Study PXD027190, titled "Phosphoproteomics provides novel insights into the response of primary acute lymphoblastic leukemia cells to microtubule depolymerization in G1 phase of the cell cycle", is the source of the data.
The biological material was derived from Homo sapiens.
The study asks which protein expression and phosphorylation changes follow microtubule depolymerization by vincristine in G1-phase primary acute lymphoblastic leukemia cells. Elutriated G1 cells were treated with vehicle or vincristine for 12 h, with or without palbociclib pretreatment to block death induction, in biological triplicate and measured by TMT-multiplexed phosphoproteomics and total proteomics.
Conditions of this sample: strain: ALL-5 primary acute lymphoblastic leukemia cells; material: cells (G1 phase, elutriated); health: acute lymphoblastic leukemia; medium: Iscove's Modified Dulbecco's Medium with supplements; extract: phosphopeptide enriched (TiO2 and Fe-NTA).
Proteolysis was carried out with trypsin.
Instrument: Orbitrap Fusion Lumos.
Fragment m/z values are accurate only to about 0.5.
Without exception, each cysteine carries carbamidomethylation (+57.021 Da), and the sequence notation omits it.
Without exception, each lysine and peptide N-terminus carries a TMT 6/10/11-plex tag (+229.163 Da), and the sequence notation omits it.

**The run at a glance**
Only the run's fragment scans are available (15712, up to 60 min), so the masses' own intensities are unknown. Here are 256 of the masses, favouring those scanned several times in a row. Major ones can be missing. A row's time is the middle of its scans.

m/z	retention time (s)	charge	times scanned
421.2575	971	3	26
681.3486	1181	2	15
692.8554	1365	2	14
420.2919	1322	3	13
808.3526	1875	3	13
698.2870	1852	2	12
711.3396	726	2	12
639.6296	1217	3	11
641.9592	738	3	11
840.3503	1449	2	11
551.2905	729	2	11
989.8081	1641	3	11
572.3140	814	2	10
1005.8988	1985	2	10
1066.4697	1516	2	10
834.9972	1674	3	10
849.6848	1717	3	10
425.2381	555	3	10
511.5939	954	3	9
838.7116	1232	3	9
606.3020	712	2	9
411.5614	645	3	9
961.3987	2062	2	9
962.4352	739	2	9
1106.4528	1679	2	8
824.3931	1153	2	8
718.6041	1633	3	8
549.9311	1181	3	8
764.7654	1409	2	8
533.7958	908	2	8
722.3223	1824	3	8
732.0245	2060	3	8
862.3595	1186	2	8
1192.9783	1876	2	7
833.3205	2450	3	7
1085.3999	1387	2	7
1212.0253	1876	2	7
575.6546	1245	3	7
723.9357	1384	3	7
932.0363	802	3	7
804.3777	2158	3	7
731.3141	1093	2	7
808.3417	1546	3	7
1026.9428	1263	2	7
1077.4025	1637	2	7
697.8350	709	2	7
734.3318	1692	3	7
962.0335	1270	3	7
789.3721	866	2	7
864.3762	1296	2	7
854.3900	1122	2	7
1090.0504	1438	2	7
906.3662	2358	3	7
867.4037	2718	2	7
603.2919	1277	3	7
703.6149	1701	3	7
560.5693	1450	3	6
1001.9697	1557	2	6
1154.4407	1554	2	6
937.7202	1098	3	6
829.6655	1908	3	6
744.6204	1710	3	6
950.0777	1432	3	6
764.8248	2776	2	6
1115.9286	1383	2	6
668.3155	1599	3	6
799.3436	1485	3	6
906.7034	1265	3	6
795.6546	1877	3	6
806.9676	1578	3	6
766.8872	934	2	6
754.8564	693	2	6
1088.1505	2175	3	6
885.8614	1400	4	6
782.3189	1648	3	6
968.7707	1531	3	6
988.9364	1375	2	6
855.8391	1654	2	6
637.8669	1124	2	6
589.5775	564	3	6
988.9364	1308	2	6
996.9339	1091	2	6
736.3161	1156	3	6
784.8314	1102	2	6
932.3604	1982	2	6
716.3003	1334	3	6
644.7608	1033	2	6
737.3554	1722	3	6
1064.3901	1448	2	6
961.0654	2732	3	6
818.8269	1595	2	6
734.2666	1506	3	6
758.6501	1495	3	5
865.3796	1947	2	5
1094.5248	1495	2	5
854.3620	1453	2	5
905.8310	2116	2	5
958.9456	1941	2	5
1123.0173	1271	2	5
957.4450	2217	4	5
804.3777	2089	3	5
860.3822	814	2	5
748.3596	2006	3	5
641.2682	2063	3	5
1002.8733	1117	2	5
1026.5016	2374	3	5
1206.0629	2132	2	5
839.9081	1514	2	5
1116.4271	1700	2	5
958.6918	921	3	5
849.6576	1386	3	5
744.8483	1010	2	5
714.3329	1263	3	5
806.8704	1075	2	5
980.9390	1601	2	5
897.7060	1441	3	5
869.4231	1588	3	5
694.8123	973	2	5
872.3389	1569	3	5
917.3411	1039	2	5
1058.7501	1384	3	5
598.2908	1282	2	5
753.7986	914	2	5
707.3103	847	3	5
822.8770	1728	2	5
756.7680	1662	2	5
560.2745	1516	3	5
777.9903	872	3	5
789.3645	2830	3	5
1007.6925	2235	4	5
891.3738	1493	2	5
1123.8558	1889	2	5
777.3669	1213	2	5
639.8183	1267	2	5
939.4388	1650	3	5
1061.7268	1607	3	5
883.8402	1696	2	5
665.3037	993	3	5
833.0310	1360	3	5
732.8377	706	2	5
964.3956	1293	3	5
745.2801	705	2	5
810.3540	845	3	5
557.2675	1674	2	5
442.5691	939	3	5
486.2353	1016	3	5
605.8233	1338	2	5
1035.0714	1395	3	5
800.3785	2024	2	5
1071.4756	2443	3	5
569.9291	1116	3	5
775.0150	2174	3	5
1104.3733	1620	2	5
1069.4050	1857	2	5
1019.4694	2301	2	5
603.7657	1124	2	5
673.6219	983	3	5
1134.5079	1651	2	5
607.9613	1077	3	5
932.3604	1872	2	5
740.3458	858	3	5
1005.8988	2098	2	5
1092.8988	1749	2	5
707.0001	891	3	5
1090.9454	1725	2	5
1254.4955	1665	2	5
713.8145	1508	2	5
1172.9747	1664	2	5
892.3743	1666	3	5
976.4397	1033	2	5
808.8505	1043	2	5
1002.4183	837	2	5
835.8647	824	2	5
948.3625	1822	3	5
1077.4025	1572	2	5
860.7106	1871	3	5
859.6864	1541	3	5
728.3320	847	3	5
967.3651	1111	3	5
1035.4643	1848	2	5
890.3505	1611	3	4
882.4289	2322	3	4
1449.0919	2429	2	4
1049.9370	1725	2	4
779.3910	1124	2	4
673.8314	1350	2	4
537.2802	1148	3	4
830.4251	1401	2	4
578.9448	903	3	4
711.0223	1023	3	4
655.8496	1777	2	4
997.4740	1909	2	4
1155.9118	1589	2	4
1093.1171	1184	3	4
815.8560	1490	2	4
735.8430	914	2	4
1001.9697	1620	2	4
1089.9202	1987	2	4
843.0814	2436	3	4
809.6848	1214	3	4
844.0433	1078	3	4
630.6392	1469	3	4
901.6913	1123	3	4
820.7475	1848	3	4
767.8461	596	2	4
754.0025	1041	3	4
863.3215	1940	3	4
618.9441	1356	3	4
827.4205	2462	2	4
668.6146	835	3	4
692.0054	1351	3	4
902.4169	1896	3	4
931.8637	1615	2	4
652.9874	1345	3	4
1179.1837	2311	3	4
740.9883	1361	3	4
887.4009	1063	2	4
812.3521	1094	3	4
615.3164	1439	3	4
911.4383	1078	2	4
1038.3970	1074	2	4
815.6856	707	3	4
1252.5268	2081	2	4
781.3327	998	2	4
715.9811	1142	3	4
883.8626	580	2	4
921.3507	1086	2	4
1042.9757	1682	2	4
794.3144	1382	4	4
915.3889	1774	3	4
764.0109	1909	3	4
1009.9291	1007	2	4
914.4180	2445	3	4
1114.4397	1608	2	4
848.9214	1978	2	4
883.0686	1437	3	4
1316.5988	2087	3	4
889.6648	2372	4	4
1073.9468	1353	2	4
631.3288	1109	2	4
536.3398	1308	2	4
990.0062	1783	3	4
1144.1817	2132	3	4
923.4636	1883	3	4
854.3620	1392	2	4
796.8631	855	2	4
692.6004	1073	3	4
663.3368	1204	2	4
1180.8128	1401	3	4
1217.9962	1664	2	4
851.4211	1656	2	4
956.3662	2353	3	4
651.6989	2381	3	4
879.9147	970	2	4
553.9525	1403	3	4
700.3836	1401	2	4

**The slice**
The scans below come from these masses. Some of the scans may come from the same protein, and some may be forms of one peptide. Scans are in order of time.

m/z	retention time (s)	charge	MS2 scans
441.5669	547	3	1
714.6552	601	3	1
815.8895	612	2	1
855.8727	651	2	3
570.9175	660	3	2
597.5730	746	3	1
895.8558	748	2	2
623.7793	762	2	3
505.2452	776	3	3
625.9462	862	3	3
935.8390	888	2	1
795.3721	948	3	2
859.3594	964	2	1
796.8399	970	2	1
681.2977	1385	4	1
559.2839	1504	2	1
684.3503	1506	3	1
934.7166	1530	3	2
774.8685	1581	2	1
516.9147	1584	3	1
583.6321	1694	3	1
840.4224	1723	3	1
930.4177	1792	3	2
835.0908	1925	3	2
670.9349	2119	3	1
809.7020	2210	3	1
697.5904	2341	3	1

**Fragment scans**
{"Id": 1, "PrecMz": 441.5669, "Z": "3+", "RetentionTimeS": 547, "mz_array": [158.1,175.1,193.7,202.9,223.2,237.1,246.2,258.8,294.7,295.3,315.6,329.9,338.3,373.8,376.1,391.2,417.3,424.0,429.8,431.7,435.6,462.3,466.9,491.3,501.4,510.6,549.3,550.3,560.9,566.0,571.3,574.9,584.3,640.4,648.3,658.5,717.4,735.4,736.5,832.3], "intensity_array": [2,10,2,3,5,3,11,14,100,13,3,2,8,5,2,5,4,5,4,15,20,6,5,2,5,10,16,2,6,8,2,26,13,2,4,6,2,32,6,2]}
Best candidate: RSDSVSASER - 0.99
Protein: 17S U2 SnRNP complex component HTATSF1 (HTATSF1, O43719)
Fragment ions:
- 158.1: y1-NH3
- 175.1: y1
- 193.7: b1++
- 237.1: b2++
- 294.7: b3++
- 338.3: b4++
- 391.2: y3
- 431.7: b6++
- 435.6: p-H2O+++
- 462.3: y4
- 466.9: b7++
- 501.4: b8-H2O++
- 510.6: b8++
- 549.3: y5
- 550.3: y5 M+1
- 566.0: b9-H2O++
- 574.9: b9++
- 648.3: y6
- 735.4: y7
- 736.5: y7 M+1

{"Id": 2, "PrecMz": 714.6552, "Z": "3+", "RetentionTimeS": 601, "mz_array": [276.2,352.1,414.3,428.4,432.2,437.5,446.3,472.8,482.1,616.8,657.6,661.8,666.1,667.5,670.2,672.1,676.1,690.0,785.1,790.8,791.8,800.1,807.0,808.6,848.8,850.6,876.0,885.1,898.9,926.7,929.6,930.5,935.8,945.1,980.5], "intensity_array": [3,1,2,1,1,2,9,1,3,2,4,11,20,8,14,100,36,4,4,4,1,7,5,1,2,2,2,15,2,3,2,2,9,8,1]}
Best candidate: TDSTSSTASSTSNRSS[Phospho]TR - 0.45; else TDSTSSTASSTSNRS[Phospho]STR - 0.20; else TDSTSSTASS[Phospho]TSNRSSTR - 0.10; else TDSTSSTAS[Phospho]STSNRSSTR - 0.10
The doubt is over which residue is modified.
Protein: Phosphoinositide 3-kinase adapter protein 1 (PIK3AP1, Q6ZUJ8), if the peptide is right
Fragment ions under the best match:
- 276.2: y2
- 432.2: y4-H3PO4
- 446.3: b2
- 672.1: b12++
- 800.1: y16-H3PO4++
- 807.0: b14++
- 850.6: b15++
- 885.1: b16-H3PO4++
- 935.8: b17-H3PO4++

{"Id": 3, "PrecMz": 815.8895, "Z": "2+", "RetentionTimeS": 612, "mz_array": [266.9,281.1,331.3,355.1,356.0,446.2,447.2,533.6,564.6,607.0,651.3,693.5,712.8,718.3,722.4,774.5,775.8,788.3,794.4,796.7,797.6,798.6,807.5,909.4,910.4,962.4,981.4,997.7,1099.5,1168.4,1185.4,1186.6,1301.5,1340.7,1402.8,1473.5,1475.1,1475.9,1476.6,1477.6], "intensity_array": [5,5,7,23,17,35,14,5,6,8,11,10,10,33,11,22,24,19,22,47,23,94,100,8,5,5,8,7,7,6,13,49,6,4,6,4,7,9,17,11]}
Best candidate: TDSTSSTASSTSNR - 0.99
Protein: Phosphoinositide 3-kinase adapter protein 1 (PIK3AP1, Q6ZUJ8)
Fragment ions:
- 331.3: b1
- 446.2: b2
- 447.2: b2 M+1
- 651.3: y6
- 693.5: a5
- 722.4: y7
- 909.4: b7
- 962.4: b8-H2O
- 1168.4: y12-NH3
- 1185.4: y12

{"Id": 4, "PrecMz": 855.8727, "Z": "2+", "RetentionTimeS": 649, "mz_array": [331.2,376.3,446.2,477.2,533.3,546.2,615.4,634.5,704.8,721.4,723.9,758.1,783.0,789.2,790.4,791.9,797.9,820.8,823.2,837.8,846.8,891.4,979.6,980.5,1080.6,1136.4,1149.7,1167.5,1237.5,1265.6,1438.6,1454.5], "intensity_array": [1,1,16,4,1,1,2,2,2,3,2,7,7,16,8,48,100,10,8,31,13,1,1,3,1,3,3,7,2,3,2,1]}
Best candidate: TDSTSSTASS[Phospho]TSNR - 0.45; else TDSTSSTAS[Phospho]STSNR - 0.25; else TDSTSS[Phospho]TASSTSNR - 0.20
The doubt is over which residue is modified.
Protein: Phosphoinositide 3-kinase adapter protein 1 (PIK3AP1, Q6ZUJ8)
Fragment ions under the best match:
- 331.2: b1
- 376.3: y3
- 446.2: b2
- 477.2: y4
- 533.3: b3
- 546.2: y5-H3PO4
- 721.4: b5
- 846.8: p-H2O++
- 891.4: b7-H2O
- 980.5: b8
- 1080.6: y11-H3PO4
- 1136.4: b10-H3PO4
- 1167.5: y12-H3PO4
- 1237.5: b11-H3PO4
- 1265.6: y12
- 1438.6: b13-H3PO4

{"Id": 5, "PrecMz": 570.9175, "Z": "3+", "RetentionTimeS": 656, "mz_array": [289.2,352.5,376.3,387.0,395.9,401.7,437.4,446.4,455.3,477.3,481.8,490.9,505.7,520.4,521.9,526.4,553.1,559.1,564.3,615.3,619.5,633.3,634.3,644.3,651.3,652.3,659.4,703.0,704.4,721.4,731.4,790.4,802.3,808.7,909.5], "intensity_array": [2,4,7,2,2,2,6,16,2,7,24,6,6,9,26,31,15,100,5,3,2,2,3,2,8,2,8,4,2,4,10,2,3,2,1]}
Compared with scan 3, the neutral mass is about 79.97 Da heavier. Recurring here: scan 3's b2 and b7. Moved by the same mass: that scan's y6 to 731.4, y7 to 802.3.
Best candidate: TDSTSSTAS[Phospho]STSNR - 0.60; else TDSTSSTASS[Phospho]TSNR - 0.35
The doubt is over which residue is modified.
Protein: Phosphoinositide 3-kinase adapter protein 1 (PIK3AP1, Q6ZUJ8)
Fragment ions under the best match:
- 289.2: y2
- 376.3: y3
- 446.4: b2
- 455.3: b7++
- 477.3: y4
- 481.8: b8-H2O++
- 564.3: y5
- 619.5: b11-H3PO4++
- 633.3: y6-H3PO4
- 634.3: b4
- 659.4: b11-H2O++
- 703.0: b12-H2O++
- 704.4: y7-H3PO4
- 721.4: b5
- 731.4: y6
- 802.3: y7
- 909.5: b7

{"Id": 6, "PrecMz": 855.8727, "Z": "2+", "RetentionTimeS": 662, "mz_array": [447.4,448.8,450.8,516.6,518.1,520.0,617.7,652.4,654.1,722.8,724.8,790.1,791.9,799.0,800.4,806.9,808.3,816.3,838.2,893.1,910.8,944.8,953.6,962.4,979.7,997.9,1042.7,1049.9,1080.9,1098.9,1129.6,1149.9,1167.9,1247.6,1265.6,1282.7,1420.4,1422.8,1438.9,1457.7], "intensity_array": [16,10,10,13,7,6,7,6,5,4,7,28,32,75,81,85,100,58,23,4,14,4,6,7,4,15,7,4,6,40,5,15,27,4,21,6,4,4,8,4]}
Best candidate: TDSTS[Phospho]STASSTSNR - 0.35; else TDS[Phospho]TSSTASSTSNR - 0.15; else TDST[Phospho]SSTASSTSNR - 0.15; else TDSTSS[Phospho]TASSTSNR - 0.10
The doubt is over which residue is modified.
Protein: Phosphoinositide 3-kinase adapter protein 1 (PIK3AP1, Q6ZUJ8), if the peptide is right
Fragment ions under the best match:
- 790.1: b6-H3PO4
- 806.9: p-H3PO4++
- 962.4: b8-H3PO4
- 1129.6: b9-H2O
- 1247.6: y12-H2O
- 1265.6: y12
- 1282.7: y13-H3PO4
- 1422.8: b12

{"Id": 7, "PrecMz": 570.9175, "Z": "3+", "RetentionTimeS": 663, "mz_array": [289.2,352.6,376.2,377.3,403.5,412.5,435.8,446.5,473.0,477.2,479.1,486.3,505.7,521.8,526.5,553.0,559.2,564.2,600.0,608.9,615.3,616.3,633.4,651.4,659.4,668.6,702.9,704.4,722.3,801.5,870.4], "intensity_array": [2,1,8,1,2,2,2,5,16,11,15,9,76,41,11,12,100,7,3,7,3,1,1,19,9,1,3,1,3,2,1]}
Best candidate: T[Phospho]DSTSSTASSTSNR - 0.40; else TDS[Phospho]TSSTASSTSNR - 0.30; else TDSTS[Phospho]STASSTSNR - 0.10; else TDST[Phospho]SSTASSTSNR - 0.10
The doubt is over which residue is modified.
Protein: Phosphoinositide 3-kinase adapter protein 1 (PIK3AP1, Q6ZUJ8)
Fragment ions under the best match:
- 289.2: y2
- 376.2: y3
- 377.3: y3 M+1
- 446.5: b7-H3PO4++
- 477.2: y4
- 486.3: b7-H2O++
- 521.8: b8-H2O++
- 564.2: y5
- 608.9: b10-H2O++
- 651.4: y6
- 659.4: b11-H2O++
- 702.9: b12-H2O++
- 722.3: y7
- 801.5: b5

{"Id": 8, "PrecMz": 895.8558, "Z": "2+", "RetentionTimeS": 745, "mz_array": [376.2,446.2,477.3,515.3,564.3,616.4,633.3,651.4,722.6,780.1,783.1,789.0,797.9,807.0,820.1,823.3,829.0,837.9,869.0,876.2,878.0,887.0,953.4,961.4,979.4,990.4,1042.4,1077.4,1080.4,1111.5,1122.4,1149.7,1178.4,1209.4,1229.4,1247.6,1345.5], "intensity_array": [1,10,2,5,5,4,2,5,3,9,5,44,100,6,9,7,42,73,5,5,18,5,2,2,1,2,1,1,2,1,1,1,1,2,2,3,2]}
Relative to scan 3, this peptide measures about 159.93 Da heavier. The peaks in common include that scan's b2 and y6. Shifted by that mass: that scan's y12 to 1345.5.
Best candidate: TDS[Phospho]TSS[Phospho]TASSTSNR - 0.55; else TDS[Phospho]TS[Phospho]STASSTSNR - 0.30
The doubt is over which residue is modified.
Protein: Phosphoinositide 3-kinase adapter protein 1 (PIK3AP1, Q6ZUJ8)
Fragment ions under the best match:
- 376.2: y3
- 446.2: b2
- 477.3: y4
- 515.3: b3-H3PO4
- 564.3: y5
- 616.4: b4-H3PO4
- 651.4: y6
- 823.3: y8
- 887.0: p-H2O++
- 979.4: y10-H3PO4
- 1042.4: b8-H3PO4
- 1122.4: b8-H2O
- 1247.6: y12-H3PO4
- 1345.5: y12

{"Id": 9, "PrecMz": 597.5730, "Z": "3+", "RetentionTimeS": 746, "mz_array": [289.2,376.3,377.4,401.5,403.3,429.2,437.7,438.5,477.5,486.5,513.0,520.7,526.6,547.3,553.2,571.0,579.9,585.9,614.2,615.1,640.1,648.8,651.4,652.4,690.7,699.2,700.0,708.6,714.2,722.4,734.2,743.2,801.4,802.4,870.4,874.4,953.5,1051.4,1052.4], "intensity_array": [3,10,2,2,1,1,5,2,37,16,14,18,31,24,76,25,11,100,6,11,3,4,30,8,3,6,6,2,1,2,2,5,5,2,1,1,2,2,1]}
Best candidate: TDS[Phospho]TSS[Phospho]TASSTSNR - 0.30; else T[Phospho]DSTSS[Phospho]TASSTSNR - 0.15; else TDS[Phospho]TS[Phospho]STASSTSNR - 0.15; else TDS[Phospho]TSST[Phospho]ASSTSNR - 0.05
The doubt is over which residue is modified.
Protein: Phosphoinositide 3-kinase adapter protein 1 (PIK3AP1, Q6ZUJ8), if the peptide is right
Fragment ions under the best match:
- 289.2: y2
- 376.3: y3
- 377.4: y3 M+1
- 477.5: y4
- 486.5: b7-H3PO4++
- 526.6: b7-H2O++
- 547.3: y5-NH3
- 571.0: b8++
- 614.2: b9++
- 648.8: b10-H2O++
- 651.4: y6
- 652.4: y6 M+1
- 699.2: b11-H2O++
- 801.4: b5
- 802.4: b5 M+1
- 1051.4: b7-H2O
- 1052.4: b7-H2O M+1

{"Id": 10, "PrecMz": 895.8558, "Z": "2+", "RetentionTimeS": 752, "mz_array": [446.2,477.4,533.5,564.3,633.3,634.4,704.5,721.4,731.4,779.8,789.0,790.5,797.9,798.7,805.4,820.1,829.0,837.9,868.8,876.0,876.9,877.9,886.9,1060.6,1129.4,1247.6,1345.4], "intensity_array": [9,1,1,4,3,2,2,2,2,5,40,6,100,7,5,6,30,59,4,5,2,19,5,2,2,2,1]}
Best candidate: TDSTSS[Phospho]TAS[Phospho]STSNR - 0.70; else TDSTS[Phospho]STAS[Phospho]STSNR - 0.05
The doubt is over which residue is modified.
Protein: Phosphoinositide 3-kinase adapter protein 1 (PIK3AP1, Q6ZUJ8), if the peptide is right
Fragment ions under the best match:
- 446.2: b2
- 564.3: y5
- 633.3: y6-H3PO4
- 704.5: y7-H3PO4
- 721.4: b5
- 731.4: y6
- 790.5: b6-H3PO4
- 805.4: y8-H3PO4
- 886.9: p-H2O++
- 1060.6: b8
- 1129.4: b9-H3PO4
- 1247.6: y12-H3PO4

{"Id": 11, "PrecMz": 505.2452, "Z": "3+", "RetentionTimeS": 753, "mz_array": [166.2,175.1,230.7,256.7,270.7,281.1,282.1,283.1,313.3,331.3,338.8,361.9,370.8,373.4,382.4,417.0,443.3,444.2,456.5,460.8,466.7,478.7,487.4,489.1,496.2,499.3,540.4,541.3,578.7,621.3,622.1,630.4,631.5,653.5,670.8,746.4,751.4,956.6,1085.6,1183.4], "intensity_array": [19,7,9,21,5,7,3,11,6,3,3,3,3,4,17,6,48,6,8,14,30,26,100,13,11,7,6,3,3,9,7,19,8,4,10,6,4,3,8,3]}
Best candidate: SGS[Phospho]PISSEERR - 0.85; else S[Phospho]GSPISSEERR - 0.10
The doubt is over which residue is modified.
Protein: DNA-directed RNA polymerase II subunit GRINL1A (POLR2M, P0CAP2)
Fragment ions under the best match:
- 166.2: y2++
- 175.1: y1
- 230.7: y3++
- 313.3: y2-H2O
- 331.3: y2
- 338.8: y5++
- 370.8: b6-H3PO4++
- 373.4: y6-H2O++
- 382.4: y6++
- 443.3: b3-H3PO4
- 444.2: b3-H3PO4 M+1
- 487.4: y8++
- 499.3: p-H2O+++
- 540.4: b4-H3PO4
- 621.3: b10-H3PO4++
- 653.5: b5-H3PO4
- 746.4: y6-NH3
- 751.4: b5
- 1085.6: b9-H3PO4
- 1183.4: b9

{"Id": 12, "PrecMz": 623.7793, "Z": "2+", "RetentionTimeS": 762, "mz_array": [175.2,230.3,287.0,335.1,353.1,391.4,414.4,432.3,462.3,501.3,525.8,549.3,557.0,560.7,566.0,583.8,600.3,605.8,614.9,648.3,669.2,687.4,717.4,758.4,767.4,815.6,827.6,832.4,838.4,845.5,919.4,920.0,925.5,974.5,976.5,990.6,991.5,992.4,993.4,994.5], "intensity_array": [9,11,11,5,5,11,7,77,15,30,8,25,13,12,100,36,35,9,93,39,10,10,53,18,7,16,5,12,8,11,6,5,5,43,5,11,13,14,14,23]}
Against scan 1, this peptide measures about 76.13 Da lighter. Shared peaks include that scan's y1, y3, y4, y5 and y6.
Best candidate: SDS[Phospho]VSASER - 0.98
Protein: 17S U2 SnRNP complex component HTATSF1 (HTATSF1, O43719)
Fragment ions:
- 175.2: y1
- 391.4: y3
- 414.4: b2-H2O
- 432.3: b2
- 462.3: y4
- 501.3: b3-H3PO4
- 549.3: y5
- 600.3: b4-H3PO4
- 614.9: p-H2O++
- 648.3: y6
- 687.4: b5-H3PO4
- 717.4: y7-H3PO4
- 758.4: b6-H3PO4
- 767.4: b5-H2O
- 815.6: y7
- 832.4: y8-H3PO4
- 838.4: b6-H2O
- 845.5: b7-H3PO4
- 925.5: b7-H2O
- 974.5: b8-H3PO4

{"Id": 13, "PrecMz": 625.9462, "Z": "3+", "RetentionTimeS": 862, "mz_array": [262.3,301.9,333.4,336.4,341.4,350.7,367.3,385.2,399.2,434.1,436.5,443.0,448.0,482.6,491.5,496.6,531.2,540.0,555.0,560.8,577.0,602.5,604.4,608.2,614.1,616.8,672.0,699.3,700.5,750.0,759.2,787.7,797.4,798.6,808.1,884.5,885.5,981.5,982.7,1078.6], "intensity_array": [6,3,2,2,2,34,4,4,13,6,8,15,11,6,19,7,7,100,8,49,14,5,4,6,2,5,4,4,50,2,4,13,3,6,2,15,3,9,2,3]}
Best candidate: HS[Phospho]PS[Phospho]PPPPTPTESR - 0.99
Protein: SWI/SNF complex subunit SMARCC1 (SMARCC1, Q92922)
Fragment ions:
- 262.3: y2
- 350.7: b4-H3PO4++
- 367.3: b1
- 399.2: b5-H3PO4++
- 436.5: b2-H3PO4
- 443.0: y8++
- 448.0: b6-H3PO4++
- 491.5: y9++
- 540.0: y10++
- 672.0: y12++
- 700.5: b4-H3PO4
- 759.2: b12-H3PO4++
- 787.7: y7
- 797.4: b5-H3PO4
- 884.5: y8
- 885.5: y8 M+1
- 981.5: y9
- 982.7: y9 M+1
- 1078.6: y10

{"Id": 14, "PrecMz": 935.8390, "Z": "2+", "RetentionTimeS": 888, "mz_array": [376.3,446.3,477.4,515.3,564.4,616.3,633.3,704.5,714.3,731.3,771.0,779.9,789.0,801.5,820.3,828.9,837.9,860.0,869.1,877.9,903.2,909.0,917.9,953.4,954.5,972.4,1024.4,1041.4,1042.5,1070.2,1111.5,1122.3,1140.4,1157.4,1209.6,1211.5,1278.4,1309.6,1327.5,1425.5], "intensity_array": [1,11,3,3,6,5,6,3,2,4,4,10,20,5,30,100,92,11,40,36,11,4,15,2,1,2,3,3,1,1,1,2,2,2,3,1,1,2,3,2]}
Best candidate: TDS[Phospho]TSS[Phospho]TAS[Phospho]STSNR - 0.55; else TDST[Phospho]SS[Phospho]TAS[Phospho]STSNR - 0.10; else TDS[Phospho]TSS[Phospho]TASS[Phospho]TSNR - 0.05
The doubt is over which residue is modified.
Protein: Phosphoinositide 3-kinase adapter protein 1 (PIK3AP1, Q6ZUJ8), if the peptide is right
Fragment ions under the best match:
- 376.3: y3
- 446.3: b2
- 477.4: y4
- 515.3: b3-H3PO4
- 564.4: y5
- 616.3: b4-H3PO4
- 633.3: y6-H3PO4
- 704.5: y7-H3PO4
- 731.3: y6
- 771.0: y13++
- 801.5: b5
- 903.2: y8
- 972.4: y9-H3PO4
- 1041.4: a7
- 1042.5: b8-H3PO4
- 1122.3: b8-H2O
- 1209.6: b9-H3PO4
- 1327.5: y12-H3PO4

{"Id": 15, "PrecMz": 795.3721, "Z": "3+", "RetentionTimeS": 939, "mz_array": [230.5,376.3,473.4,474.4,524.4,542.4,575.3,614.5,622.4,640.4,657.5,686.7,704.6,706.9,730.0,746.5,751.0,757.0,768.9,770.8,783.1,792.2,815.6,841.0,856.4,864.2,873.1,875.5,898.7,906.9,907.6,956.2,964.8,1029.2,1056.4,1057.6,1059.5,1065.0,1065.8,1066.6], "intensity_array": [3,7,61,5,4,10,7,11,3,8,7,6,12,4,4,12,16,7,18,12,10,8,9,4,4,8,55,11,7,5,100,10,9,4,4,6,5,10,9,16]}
Best candidate: ESEEGNPVRGSEEDS[Phospho]PK - 0.99
Protein: 17S U2 SnRNP complex component HTATSF1 (HTATSF1, O43719)
Fragment ions:
- 376.3: y1
- 473.4: y2
- 474.4: y2 M+1
- 542.4: y3-H3PO4
- 575.3: b3
- 614.5: b9++
- 622.4: y3-H2O
- 640.4: y3
- 706.9: y10++
- 746.5: y11-H2O++
- 751.0: b12++
- 792.2: y13-H3PO4++
- 815.6: b13++
- 841.0: y13++
- 856.4: y14-H3PO4++
- 864.2: b14-H2O++
- 873.1: b14++
- 875.5: b6
- 907.6: b15-H3PO4++
- 956.2: b16-H3PO4++
- 964.8: y16-H3PO4++
- 1059.5: y8-H3PO4

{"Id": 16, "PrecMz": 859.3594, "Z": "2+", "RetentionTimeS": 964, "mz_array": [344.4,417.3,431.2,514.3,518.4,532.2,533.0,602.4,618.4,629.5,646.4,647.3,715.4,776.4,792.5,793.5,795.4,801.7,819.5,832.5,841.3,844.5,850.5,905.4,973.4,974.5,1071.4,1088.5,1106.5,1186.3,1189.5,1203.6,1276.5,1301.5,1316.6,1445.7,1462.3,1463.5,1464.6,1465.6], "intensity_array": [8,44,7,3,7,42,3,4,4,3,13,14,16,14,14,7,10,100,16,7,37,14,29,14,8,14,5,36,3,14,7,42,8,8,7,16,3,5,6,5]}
Best candidate: NSSQS[Phospho]EEDDIER - 0.98
Protein: BCL2/adenovirus E1B 19 kDa protein-interacting protein 3 (BNIP3, Q12983)
Fragment ions:
- 344.4: b1
- 417.3: y3
- 431.2: b2
- 514.3: y4-H2O
- 518.4: b3
- 532.2: y4
- 618.4: a4
- 629.5: b4-NH3
- 646.4: b4
- 647.3: y5
- 715.4: b5-H3PO4
- 776.4: y6
- 795.4: b5-H2O
- 844.5: b6-H3PO4
- 850.5: p-H2O++
- 905.4: y7
- 973.4: b7-H3PO4
- 974.5: y8-H3PO4
- 1071.4: b7
- 1088.5: b8-H3PO4
- 1186.3: b8
- 1189.5: y10-H3PO4
- 1203.6: b9-H3PO4
- 1276.5: y11-H3PO4
- 1301.5: b9
- 1316.6: b10-H3PO4
- 1445.7: b11-H3PO4

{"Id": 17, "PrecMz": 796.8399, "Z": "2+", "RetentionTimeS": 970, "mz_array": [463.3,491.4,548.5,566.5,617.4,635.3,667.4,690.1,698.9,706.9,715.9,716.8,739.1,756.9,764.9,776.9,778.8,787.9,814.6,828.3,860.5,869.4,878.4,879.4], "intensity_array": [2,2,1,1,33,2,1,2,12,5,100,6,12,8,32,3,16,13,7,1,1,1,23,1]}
Best candidate: GGFGS[Phospho]PGGGSGGM[Oxidation]SR - 0.90
Protein: Transcription elongation factor SPT5 (SUPT5H, O00267)
Fragment ions:
- 463.3: a3
- 491.4: b3
- 617.4: b5-H3PO4
- 787.9: p-H2O++
- 878.4: y10
- 879.4: y10 M+1

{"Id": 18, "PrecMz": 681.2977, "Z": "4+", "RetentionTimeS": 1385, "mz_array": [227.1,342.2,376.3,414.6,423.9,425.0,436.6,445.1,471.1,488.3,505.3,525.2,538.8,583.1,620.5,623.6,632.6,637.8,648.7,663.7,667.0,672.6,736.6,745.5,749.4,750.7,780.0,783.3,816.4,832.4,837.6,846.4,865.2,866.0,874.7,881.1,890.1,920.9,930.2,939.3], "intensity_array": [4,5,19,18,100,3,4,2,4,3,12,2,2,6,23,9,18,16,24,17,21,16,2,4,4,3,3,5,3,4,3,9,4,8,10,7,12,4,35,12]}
Best candidate: AISEDSGCDS[Phospho]VTDTEPEDEK - 0.60; else AISEDSGCDSVT[Phospho]DTEPEDEK - 0.35; else AISEDSGCDSVTDT[Phospho]EPEDEK - 0.05
The doubt is over which residue is modified.
Protein: Phosphoinositide 3-kinase adapter protein 1 (PIK3AP1, Q6ZUJ8)
Fragment ions under the best match:
- 376.3: y1
- 423.9: y5++
- 505.3: y2
- 538.8: y7++
- 620.5: y3
- 667.0: b11-H3PO4++
- 745.5: b5
- 749.4: y4
- 780.0: y11++
- 832.4: b6
- 837.6: y12++
- 846.4: y5
- 874.7: b14++
- 890.1: b15-H3PO4++
- 930.2: b15-H2O++
- 939.3: b15++

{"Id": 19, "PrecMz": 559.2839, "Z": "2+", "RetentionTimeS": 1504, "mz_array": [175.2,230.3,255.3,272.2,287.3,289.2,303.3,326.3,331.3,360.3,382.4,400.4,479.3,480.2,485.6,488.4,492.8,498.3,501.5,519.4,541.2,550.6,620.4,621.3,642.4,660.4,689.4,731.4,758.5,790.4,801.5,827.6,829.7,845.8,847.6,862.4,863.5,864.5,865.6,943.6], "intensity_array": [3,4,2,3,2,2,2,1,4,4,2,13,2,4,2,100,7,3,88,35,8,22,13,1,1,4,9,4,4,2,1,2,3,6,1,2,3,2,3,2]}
Best candidate: TS[Phospho]LFANR - 0.98
Protein: Arf-GAP with GTPase, ANK repeat and PH domain-containing protein 2 (AGAP2, Q99490)
Fragment ions:
- 175.2: y1
- 272.2: y2-NH3
- 289.2: y2
- 303.3: a1
- 331.3: b1
- 360.3: y3
- 400.4: b2-H3PO4
- 480.2: b2-H2O
- 498.3: b2
- 550.6: p-H2O++
- 620.4: y5
- 621.3: y5 M+1
- 660.4: b4-H3PO4
- 689.4: y6-H3PO4
- 731.4: b5-H3PO4
- 758.5: b4
- 943.6: b6

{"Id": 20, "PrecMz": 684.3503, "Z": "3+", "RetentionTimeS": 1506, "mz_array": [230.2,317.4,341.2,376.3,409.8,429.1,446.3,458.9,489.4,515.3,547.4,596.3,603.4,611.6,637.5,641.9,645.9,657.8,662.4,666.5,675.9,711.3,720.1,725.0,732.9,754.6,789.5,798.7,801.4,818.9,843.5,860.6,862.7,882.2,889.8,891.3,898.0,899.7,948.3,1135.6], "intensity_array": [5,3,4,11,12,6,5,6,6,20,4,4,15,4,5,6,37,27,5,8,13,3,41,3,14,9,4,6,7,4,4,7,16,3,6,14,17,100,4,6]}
Best candidate: SES[Phospho]FRFQQENLK - 0.98
Protein: Phosphoinositide 3-kinase adapter protein 1 (PIK3AP1, Q6ZUJ8)
Fragment ions:
- 317.4: b1
- 376.3: y1
- 409.8: b5-H3PO4++
- 446.3: b2
- 458.9: b5++
- 489.4: y2
- 515.3: b3-H3PO4
- 547.4: b7-H3PO4++
- 603.4: y3
- 611.6: b8-H3PO4++
- 637.5: y8-H2O++
- 645.9: y8++
- 662.4: b4-H3PO4
- 675.9: b9-H3PO4++
- 720.1: y9++
- 725.0: b9++
- 732.9: b10-H3PO4++
- 754.6: y10-H3PO4++
- 789.5: b11-H3PO4++
- 818.9: y11-H3PO4++
- 843.5: y5-NH3
- 860.6: y5
- 1135.6: y7

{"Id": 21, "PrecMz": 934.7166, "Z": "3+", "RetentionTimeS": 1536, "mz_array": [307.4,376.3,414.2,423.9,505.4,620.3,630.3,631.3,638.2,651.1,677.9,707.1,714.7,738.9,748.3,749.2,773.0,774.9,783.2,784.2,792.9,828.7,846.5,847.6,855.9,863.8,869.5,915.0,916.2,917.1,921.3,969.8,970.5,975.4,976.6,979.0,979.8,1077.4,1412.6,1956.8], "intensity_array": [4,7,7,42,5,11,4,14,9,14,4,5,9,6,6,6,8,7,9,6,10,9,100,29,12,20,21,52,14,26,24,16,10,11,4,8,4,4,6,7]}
Best candidate: AISEDS[Phospho]GCDS[Phospho]VTDTEPEDEK - 0.40; else AIS[Phospho]EDSGCDS[Phospho]VTDTEPEDEK - 0.25; else AIS[Phospho]EDS[Phospho]GCDSVTDTEPEDEK - 0.10; else AISEDS[Phospho]GCDSVT[Phospho]DTEPEDEK - 0.10
The doubt is over which residue is modified.
Protein: Phosphoinositide 3-kinase adapter protein 1 (PIK3AP1, Q6ZUJ8)
Fragment ions under the best match:
- 376.3: y1
- 414.2: b2
- 423.9: y5++
- 505.4: y2
- 620.3: y3
- 630.3: b4
- 707.1: b11-H3PO4++
- 846.5: y5
- 847.6: y5 M+1
- 863.8: b13++
- 917.1: y13++
- 969.8: b15-H2O++
- 975.4: y6
- 976.6: y6 M+1
- 979.0: b15++
- 1412.6: b11-H3PO4
- 1956.8: b15

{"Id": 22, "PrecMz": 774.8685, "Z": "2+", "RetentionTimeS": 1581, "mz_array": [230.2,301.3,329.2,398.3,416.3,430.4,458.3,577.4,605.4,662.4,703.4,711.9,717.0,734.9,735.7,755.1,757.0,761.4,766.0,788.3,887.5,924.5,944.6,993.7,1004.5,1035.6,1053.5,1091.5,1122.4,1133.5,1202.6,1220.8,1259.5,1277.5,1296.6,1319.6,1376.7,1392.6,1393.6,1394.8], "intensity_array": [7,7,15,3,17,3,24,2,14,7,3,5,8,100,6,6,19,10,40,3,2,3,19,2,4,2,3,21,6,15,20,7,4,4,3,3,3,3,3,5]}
Best candidate: VEFGVYES[Phospho]GPR - 0.60; else VEFGVY[Phospho]ESGPR - 0.35
The doubt is over which residue is modified.
Protein: Phosphoinositide 3-kinase adapter protein 1 (PIK3AP1, Q6ZUJ8)
Fragment ions under the best match:
- 301.3: a1
- 329.2: y3 or b1
- 398.3: y4-H3PO4
- 430.4: a2
- 458.3: b2
- 577.4: a3
- 605.4: b3
- 662.4: b4
- 761.4: b5
- 766.0: p-H2O++
- 788.3: y6
- 887.5: y7
- 924.5: b6
- 944.6: y8
- 1035.6: b7-H2O
- 1053.5: b7
- 1091.5: y9
- 1202.6: b8-H2O or y10-H2O
- 1259.5: b9-H2O
- 1277.5: b9

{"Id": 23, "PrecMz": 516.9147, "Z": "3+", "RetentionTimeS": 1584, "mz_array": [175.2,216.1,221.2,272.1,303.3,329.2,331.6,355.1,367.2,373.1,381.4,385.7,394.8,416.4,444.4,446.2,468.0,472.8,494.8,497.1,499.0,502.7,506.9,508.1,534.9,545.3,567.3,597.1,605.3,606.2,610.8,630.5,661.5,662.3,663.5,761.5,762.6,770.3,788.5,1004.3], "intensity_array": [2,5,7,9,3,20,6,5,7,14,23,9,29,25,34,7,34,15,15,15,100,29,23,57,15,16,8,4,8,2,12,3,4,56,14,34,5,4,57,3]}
Best candidate: VEFGVY[Phospho]ESGPR - 0.99
Protein: Phosphoinositide 3-kinase adapter protein 1 (PIK3AP1, Q6ZUJ8)
Fragment ions:
- 175.2: y1
- 272.1: y2
- 329.2: y3 or b1
- 381.4: b5++
- 385.7: y6-H2O++
- 394.8: y6++
- 416.4: y4
- 444.4: y7++
- 472.8: y8++
- 502.7: b6++
- 545.3: y5
- 567.3: b7++
- 605.3: b3
- 606.2: b3 M+1
- 610.8: y10++ or b8++
- 630.5: b9-H2O++
- 662.3: b4
- 663.5: b4 M+1
- 761.5: b5
- 762.6: b5 M+1
- 770.3: y6-H2O
- 1004.3: b6

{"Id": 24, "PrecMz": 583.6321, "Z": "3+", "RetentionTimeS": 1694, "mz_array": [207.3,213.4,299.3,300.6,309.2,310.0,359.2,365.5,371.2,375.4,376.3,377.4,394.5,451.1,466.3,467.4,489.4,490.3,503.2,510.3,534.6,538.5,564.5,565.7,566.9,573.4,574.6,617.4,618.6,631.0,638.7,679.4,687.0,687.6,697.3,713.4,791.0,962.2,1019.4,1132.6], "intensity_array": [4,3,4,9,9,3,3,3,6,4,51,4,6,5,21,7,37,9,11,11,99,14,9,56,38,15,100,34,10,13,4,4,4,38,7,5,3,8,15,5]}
Best candidate: EEELGEYYMK - 0.99
Protein: Transcription elongation factor SPT5 (SUPT5H, O00267)
Fragment ions:
- 309.2: b3++
- 376.3: y1
- 377.4: y1 M+1
- 394.5: b5++
- 489.4: y2-H2O
- 490.3: y2-H2O M+1
- 510.3: y6++
- 617.4: b3
- 631.0: y8++
- 687.6: b9++
- 1019.4: y6
- 1132.6: y7

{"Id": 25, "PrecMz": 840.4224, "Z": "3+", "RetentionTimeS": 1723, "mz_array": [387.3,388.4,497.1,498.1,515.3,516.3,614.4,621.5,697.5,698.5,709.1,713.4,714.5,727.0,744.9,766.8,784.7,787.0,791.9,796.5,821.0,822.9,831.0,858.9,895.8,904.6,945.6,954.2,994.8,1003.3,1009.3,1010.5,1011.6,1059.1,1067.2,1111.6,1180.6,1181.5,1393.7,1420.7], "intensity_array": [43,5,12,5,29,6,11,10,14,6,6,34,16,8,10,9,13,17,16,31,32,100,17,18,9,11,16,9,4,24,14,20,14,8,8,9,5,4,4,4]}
Best candidate: QQNLPTVTS[Phospho]PGNLM[Oxidation]VVQPDR - 0.85
Protein: Phosphoinositide 3-kinase adapter protein 1 (PIK3AP1, Q6ZUJ8)
Fragment ions:
- 387.3: y3
- 388.4: y3 M+1
- 515.3: y4
- 516.3: y4 M+1
- 614.4: y5
- 621.5: y11++
- 713.4: y6 or b4
- 954.2: b16-H3PO4++
- 1003.3: b16++
- 1010.5: b7
- 1011.6: b7 M+1
- 1111.6: b8
- 1180.6: b9-H3PO4
- 1181.5: b9-H3PO4 M+1

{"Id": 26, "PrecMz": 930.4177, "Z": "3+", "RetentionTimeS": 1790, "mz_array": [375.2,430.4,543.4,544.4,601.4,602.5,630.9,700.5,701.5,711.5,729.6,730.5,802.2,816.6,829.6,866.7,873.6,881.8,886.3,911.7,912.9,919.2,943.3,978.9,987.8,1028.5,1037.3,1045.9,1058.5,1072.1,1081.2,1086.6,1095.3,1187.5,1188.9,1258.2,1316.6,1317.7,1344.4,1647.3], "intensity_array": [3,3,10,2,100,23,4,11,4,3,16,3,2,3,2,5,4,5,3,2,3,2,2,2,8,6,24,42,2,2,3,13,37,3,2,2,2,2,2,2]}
Best candidate: SLLSVSS[Phospho]GM[Oxidation]EGDNEDNEVPEVTR - 0.90; else SLLSVS[Phospho]SGM[Oxidation]EGDNEDNEVPEVTR - 0.10
The doubt is over which residue is modified.
Protein: Phosphoinositide 3-kinase adapter protein 1 (PIK3AP1, Q6ZUJ8)
Fragment ions under the best match:
- 375.2: y3
- 430.4: b2
- 543.4: b3
- 544.4: b3 M+1
- 601.4: y5
- 602.5: y5 M+1
- 700.5: y6
- 711.5: b5-H2O
- 729.6: b5
- 730.5: b5 M+1
- 816.6: b6
- 829.6: y7
- 1037.3: b17-NH3++
- 1058.5: y9
- 1095.3: b18++
- 1316.6: b10
- 1317.7: b10 M+1

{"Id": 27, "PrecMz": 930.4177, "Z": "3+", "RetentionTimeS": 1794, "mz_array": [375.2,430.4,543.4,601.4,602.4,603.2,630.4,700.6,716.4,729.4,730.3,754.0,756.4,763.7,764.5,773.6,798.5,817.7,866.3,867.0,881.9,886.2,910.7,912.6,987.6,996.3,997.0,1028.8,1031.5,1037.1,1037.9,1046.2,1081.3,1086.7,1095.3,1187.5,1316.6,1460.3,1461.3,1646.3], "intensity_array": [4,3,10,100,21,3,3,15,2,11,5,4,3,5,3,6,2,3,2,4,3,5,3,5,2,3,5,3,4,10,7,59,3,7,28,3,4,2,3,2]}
Same precursor as scan 26 and at about the same time. The peaks in common include that scan's b2, b3, b5, b10, b18++, y3 and y5.
Best candidate: SLLSVSS[Phospho]GM[Oxidation]EGDNEDNEVPEVTR - 0.50; else SLLSVS[Phospho]SGM[Oxidation]EGDNEDNEVPEVTR - 0.40
The doubt is over which residue is modified.
Protein: Phosphoinositide 3-kinase adapter protein 1 (PIK3AP1, Q6ZUJ8)
Fragment ions under the best match:
- 375.2: y3
- 430.4: b2
- 543.4: b3
- 601.4: y5
- 602.4: y5 M+1
- 630.4: b4
- 700.6: y6 or y12-NH3++
- 729.4: b5
- 730.3: b5 M+1
- 798.5: b6-H2O
- 987.6: y17++
- 1046.2: b18-H3PO4++
- 1095.3: b18++
- 1316.6: b10

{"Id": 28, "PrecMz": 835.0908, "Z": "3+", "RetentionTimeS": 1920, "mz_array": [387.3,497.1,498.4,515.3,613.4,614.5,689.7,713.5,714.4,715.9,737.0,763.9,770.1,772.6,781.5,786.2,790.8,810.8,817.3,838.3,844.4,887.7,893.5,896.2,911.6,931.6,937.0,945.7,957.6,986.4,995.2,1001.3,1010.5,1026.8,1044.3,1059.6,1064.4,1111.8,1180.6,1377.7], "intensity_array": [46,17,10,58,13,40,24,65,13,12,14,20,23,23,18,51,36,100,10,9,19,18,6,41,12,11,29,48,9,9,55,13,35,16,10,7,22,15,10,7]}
Against scan 25, the neutral mass is about 15.99 Da lighter. Recurring here: scan 25's b7, b8, y3, y4 and y5. Moved by the same mass, divided by the ion's charge: scan 25's b16++ to 995.2, y11++ to 613.4.
Best candidate: QQNLPTVTS[Phospho]PGNLMVVQPDR - 0.95; else QQNLPTVT[Phospho]SPGNLMVVQPDR - 0.05
The doubt is over which residue is modified.
Protein: Phosphoinositide 3-kinase adapter protein 1 (PIK3AP1, Q6ZUJ8)
Fragment ions under the best match:
- 387.3: y3
- 498.4: y4-NH3
- 515.3: y4
- 613.4: y11++
- 614.5: y5
- 713.5: y6 or b4
- 781.5: b13-H3PO4++
- 810.8: b5
- 844.4: y7
- 893.5: b6-H2O
- 896.2: y16++ or b14++
- 911.6: b6
- 945.7: b15++
- 957.6: y8
- 995.2: b16++
- 1010.5: b7
- 1111.8: b8
- 1180.6: b9-H3PO4

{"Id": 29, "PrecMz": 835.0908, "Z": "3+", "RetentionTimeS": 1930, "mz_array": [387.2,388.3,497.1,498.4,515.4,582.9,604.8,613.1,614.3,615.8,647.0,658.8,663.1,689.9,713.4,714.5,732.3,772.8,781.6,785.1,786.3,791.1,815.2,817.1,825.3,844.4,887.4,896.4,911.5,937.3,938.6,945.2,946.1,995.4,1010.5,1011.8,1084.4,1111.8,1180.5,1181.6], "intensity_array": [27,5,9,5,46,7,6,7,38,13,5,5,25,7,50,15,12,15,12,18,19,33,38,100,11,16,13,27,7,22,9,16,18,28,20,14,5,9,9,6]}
The same precursor as scan 28 and at about the same time. The peaks in common include that scan's b6, b8, b16++, y3, y4, y5, y7 and y11++.
Best candidate: QQNLPTVTS[Phospho]PGNLMVVQPDR - 0.85
Protein: Phosphoinositide 3-kinase adapter protein 1 (PIK3AP1, Q6ZUJ8)
Fragment ions:
- 387.2: y3
- 388.3: y3 M+1
- 498.4: y4-NH3
- 515.4: y4
- 613.1: y11++
- 614.3: y5
- 713.4: y6 or b4
- 781.6: b13-H3PO4++
- 844.4: y7
- 911.5: b6
- 995.4: b16++
- 1010.5: b7 or b17-H3PO4++
- 1111.8: b8

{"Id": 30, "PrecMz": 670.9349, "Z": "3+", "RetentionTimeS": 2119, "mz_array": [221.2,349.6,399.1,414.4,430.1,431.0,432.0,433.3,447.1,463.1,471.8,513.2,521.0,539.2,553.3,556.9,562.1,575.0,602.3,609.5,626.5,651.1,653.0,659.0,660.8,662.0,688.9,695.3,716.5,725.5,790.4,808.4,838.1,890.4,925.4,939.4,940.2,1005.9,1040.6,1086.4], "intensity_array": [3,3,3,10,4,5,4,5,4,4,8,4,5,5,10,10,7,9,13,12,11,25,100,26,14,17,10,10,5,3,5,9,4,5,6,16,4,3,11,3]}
Best candidate: TLS[Phospho]NAEDYLDDEDSD - 0.65; else T[Phospho]LSNAEDYLDDEDSD - 0.20
The doubt is over which residue is modified.
Protein: Osteoclast-stimulating factor 1 (OSTF1, Q92882)
Fragment ions under the best match:
- 221.2: y2
- 414.4: b6-H3PO4++
- 447.1: y4-H2O
- 471.8: b7-H3PO4++
- 513.2: b3-H3PO4
- 521.0: b7++
- 553.3: b8-H3PO4++
- 562.1: y5-H2O
- 602.3: b8++
- 659.0: b9++
- 695.3: y6
- 716.5: b10++
- 725.5: b4
- 790.4: y7-H2O
- 808.4: y7
- 890.4: b14-H3PO4++
- 925.4: b6
- 939.4: b14++
- 1040.6: b7
- 1086.4: y9

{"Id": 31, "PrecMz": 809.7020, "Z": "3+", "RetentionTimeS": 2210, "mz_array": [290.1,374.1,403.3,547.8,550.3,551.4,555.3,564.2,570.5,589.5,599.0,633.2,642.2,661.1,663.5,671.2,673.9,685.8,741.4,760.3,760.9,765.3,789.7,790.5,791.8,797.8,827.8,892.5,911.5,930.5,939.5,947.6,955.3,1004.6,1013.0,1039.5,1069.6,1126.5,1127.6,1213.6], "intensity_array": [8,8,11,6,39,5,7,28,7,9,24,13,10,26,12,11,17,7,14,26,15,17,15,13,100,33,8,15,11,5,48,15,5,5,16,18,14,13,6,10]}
Best candidate: VSS[Phospho]QAEDTSSSFDNLFIDR - 0.40; else VS[Phospho]SQAEDTSSSFDNLFIDR - 0.35; else VSSQAEDTS[Phospho]SSFDNLFIDR - 0.15
The doubt is over which residue is modified.
Protein: DNA-directed RNA polymerase II subunit GRINL1A (POLR2M, P0CAP2)
Fragment ions under the best match:
- 290.1: y2
- 403.3: y3
- 550.3: y4
- 551.4: y4 M+1
- 564.2: y9++ or b8++
- 599.0: b9-H2O++ or y10-NH3++
- 663.5: y5
- 685.8: b11-H2O++
- 765.3: b5-NH3
- 892.5: y7
- 911.5: b6
- 930.5: b15-H2O++
- 939.5: b15++
- 1013.0: b16++
- 1039.5: y8
- 1069.6: b17++
- 1126.5: y9
- 1213.6: y10

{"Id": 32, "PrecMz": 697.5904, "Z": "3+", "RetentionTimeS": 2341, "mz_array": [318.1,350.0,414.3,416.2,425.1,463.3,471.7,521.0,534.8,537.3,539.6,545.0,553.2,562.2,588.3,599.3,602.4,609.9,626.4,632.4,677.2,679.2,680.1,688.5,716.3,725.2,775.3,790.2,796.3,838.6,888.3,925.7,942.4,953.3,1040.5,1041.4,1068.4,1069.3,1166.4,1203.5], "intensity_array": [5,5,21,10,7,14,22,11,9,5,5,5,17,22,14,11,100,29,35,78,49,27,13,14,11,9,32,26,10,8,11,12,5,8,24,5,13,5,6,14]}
Best candidate: T[Phospho]LSNAEDYLDDEDS[Phospho]D - 0.50; else TLS[Phospho]NAEDYLDDEDS[Phospho]D - 0.50
The doubt is over which residue is modified.
Protein: Osteoclast-stimulating factor 1 (OSTF1, Q92882)
Fragment ions under the best match:
- 318.1: y3-H3PO4
- 350.0: b5-H3PO4++
- 416.2: y3
- 463.3: b6++
- 471.7: b7-H3PO4++
- 521.0: b7++
- 545.0: y4
- 553.2: b8-H3PO4++
- 562.2: y5-H3PO4
- 602.4: b8++
- 609.9: b9-H3PO4++
- 677.2: y6-H3PO4
- 716.3: b10++
- 725.2: b4 or b11-H3PO4++
- 775.3: y6
- 790.2: y7-H3PO4
- 796.3: b5
- 838.6: b12++
- 888.3: y7
- 925.7: b6
- 942.4: b7-H3PO4
- 953.3: y8-H3PO4
- 1040.5: b7
- 1041.4: b7 M+1
- 1068.4: y9-H3PO4
- 1069.3: y9-H3PO4 M+1
- 1166.4: y9
- 1203.5: b8

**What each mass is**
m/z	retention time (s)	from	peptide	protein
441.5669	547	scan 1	RSDSVSASER	HTATSF1
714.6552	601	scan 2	TDSTSSTASSTSNRSS[Phospho]TR (only a guess)	PIK3AP1, if the peptide is right
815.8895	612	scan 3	TDSTSSTASSTSNR	PIK3AP1
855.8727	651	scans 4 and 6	TDSTSSTASS[Phospho]TSNR (site uncertain)	PIK3AP1
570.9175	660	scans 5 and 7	TDSTSSTAS[Phospho]STSNR (site uncertain)	PIK3AP1
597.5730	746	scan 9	TDS[Phospho]TSS[Phospho]TASSTSNR (only a guess)	PIK3AP1, if the peptide is right
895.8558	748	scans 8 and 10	TDSTSS[Phospho]TAS[Phospho]STSNR (uncertain)	PIK3AP1, if the peptide is right
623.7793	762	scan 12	SDS[Phospho]VSASER	HTATSF1
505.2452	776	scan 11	SGS[Phospho]PISSEERR (site uncertain)	POLR2M
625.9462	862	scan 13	HS[Phospho]PS[Phospho]PPPPTPTESR	SMARCC1
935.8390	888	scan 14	TDS[Phospho]TSS[Phospho]TAS[Phospho]STSNR (uncertain)	PIK3AP1, if the peptide is right
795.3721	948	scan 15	ESEEGNPVRGSEEDS[Phospho]PK	HTATSF1
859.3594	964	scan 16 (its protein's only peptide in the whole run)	NSSQS[Phospho]EEDDIER	BNIP3 (rests on one peptide)
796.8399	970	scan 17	GGFGS[Phospho]PGGGSGGM[Oxidation]SR	SUPT5H
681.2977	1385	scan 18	AISEDSGCDS[Phospho]VTDTEPEDEK (site uncertain)	PIK3AP1
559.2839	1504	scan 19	TS[Phospho]LFANR	AGAP2
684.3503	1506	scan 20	SES[Phospho]FRFQQENLK	PIK3AP1
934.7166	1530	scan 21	AISEDS[Phospho]GCDS[Phospho]VTDTEPEDEK (site uncertain)	PIK3AP1
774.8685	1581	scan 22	VEFGVYES[Phospho]GPR (site uncertain)	PIK3AP1
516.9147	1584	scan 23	VEFGVY[Phospho]ESGPR	PIK3AP1
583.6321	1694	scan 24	EEELGEYYMK	SUPT5H
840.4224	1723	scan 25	QQNLPTVTS[Phospho]PGNLM[Oxidation]VVQPDR	PIK3AP1
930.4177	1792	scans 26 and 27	SLLSVSS[Phospho]GM[Oxidation]EGDNEDNEVPEVTR (site uncertain)	PIK3AP1
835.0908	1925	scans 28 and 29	QQNLPTVTS[Phospho]PGNLMVVQPDR (site uncertain)	PIK3AP1
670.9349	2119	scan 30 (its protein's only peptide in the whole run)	TLS[Phospho]NAEDYLDDEDSD (site uncertain)	OSTF1 (rests on one peptide)
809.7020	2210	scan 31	VSS[Phospho]QAEDTSSSFDNLFIDR (site uncertain)	POLR2M
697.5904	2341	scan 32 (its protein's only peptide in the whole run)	T[Phospho]LSNAEDYLDDEDS[Phospho]D (site uncertain)	OSTF1 (rests on one peptide)

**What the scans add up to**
- Scans 1, 12 and 15: 3 peptides of 17S U2 SnRNP complex component HTATSF1 (HTATSF1, O43719). These scans cover residues 384-393 and 484-500 of its 755 residues.
- Scans 3, 4, 5, 7, 8, 18, 20, 21, 22, 23, 25, 26, 27, 28 and 29: 6 peptides of Phosphoinositide 3-kinase adapter protein 1 (PIK3AP1, Q6ZUJ8). These scans cover residues 140-159, 166-185, 640-651, 689-699, 716-729 and 734-756 of its 805 residues. Scans 2, 6, 9, 10 and 14 may belong here too.
- Scans 11 and 31: 2 peptides of DNA-directed RNA polymerase II subunit GRINL1A (POLR2M, P0CAP2). These scans cover residues 177-195 and 268-278 of its 368 residues.
- Scans 17 and 24: 2 peptides of Transcription elongation factor SPT5 (SUPT5H, O00267). These scans cover residues 134-143 and 682-696 of its 1087 residues.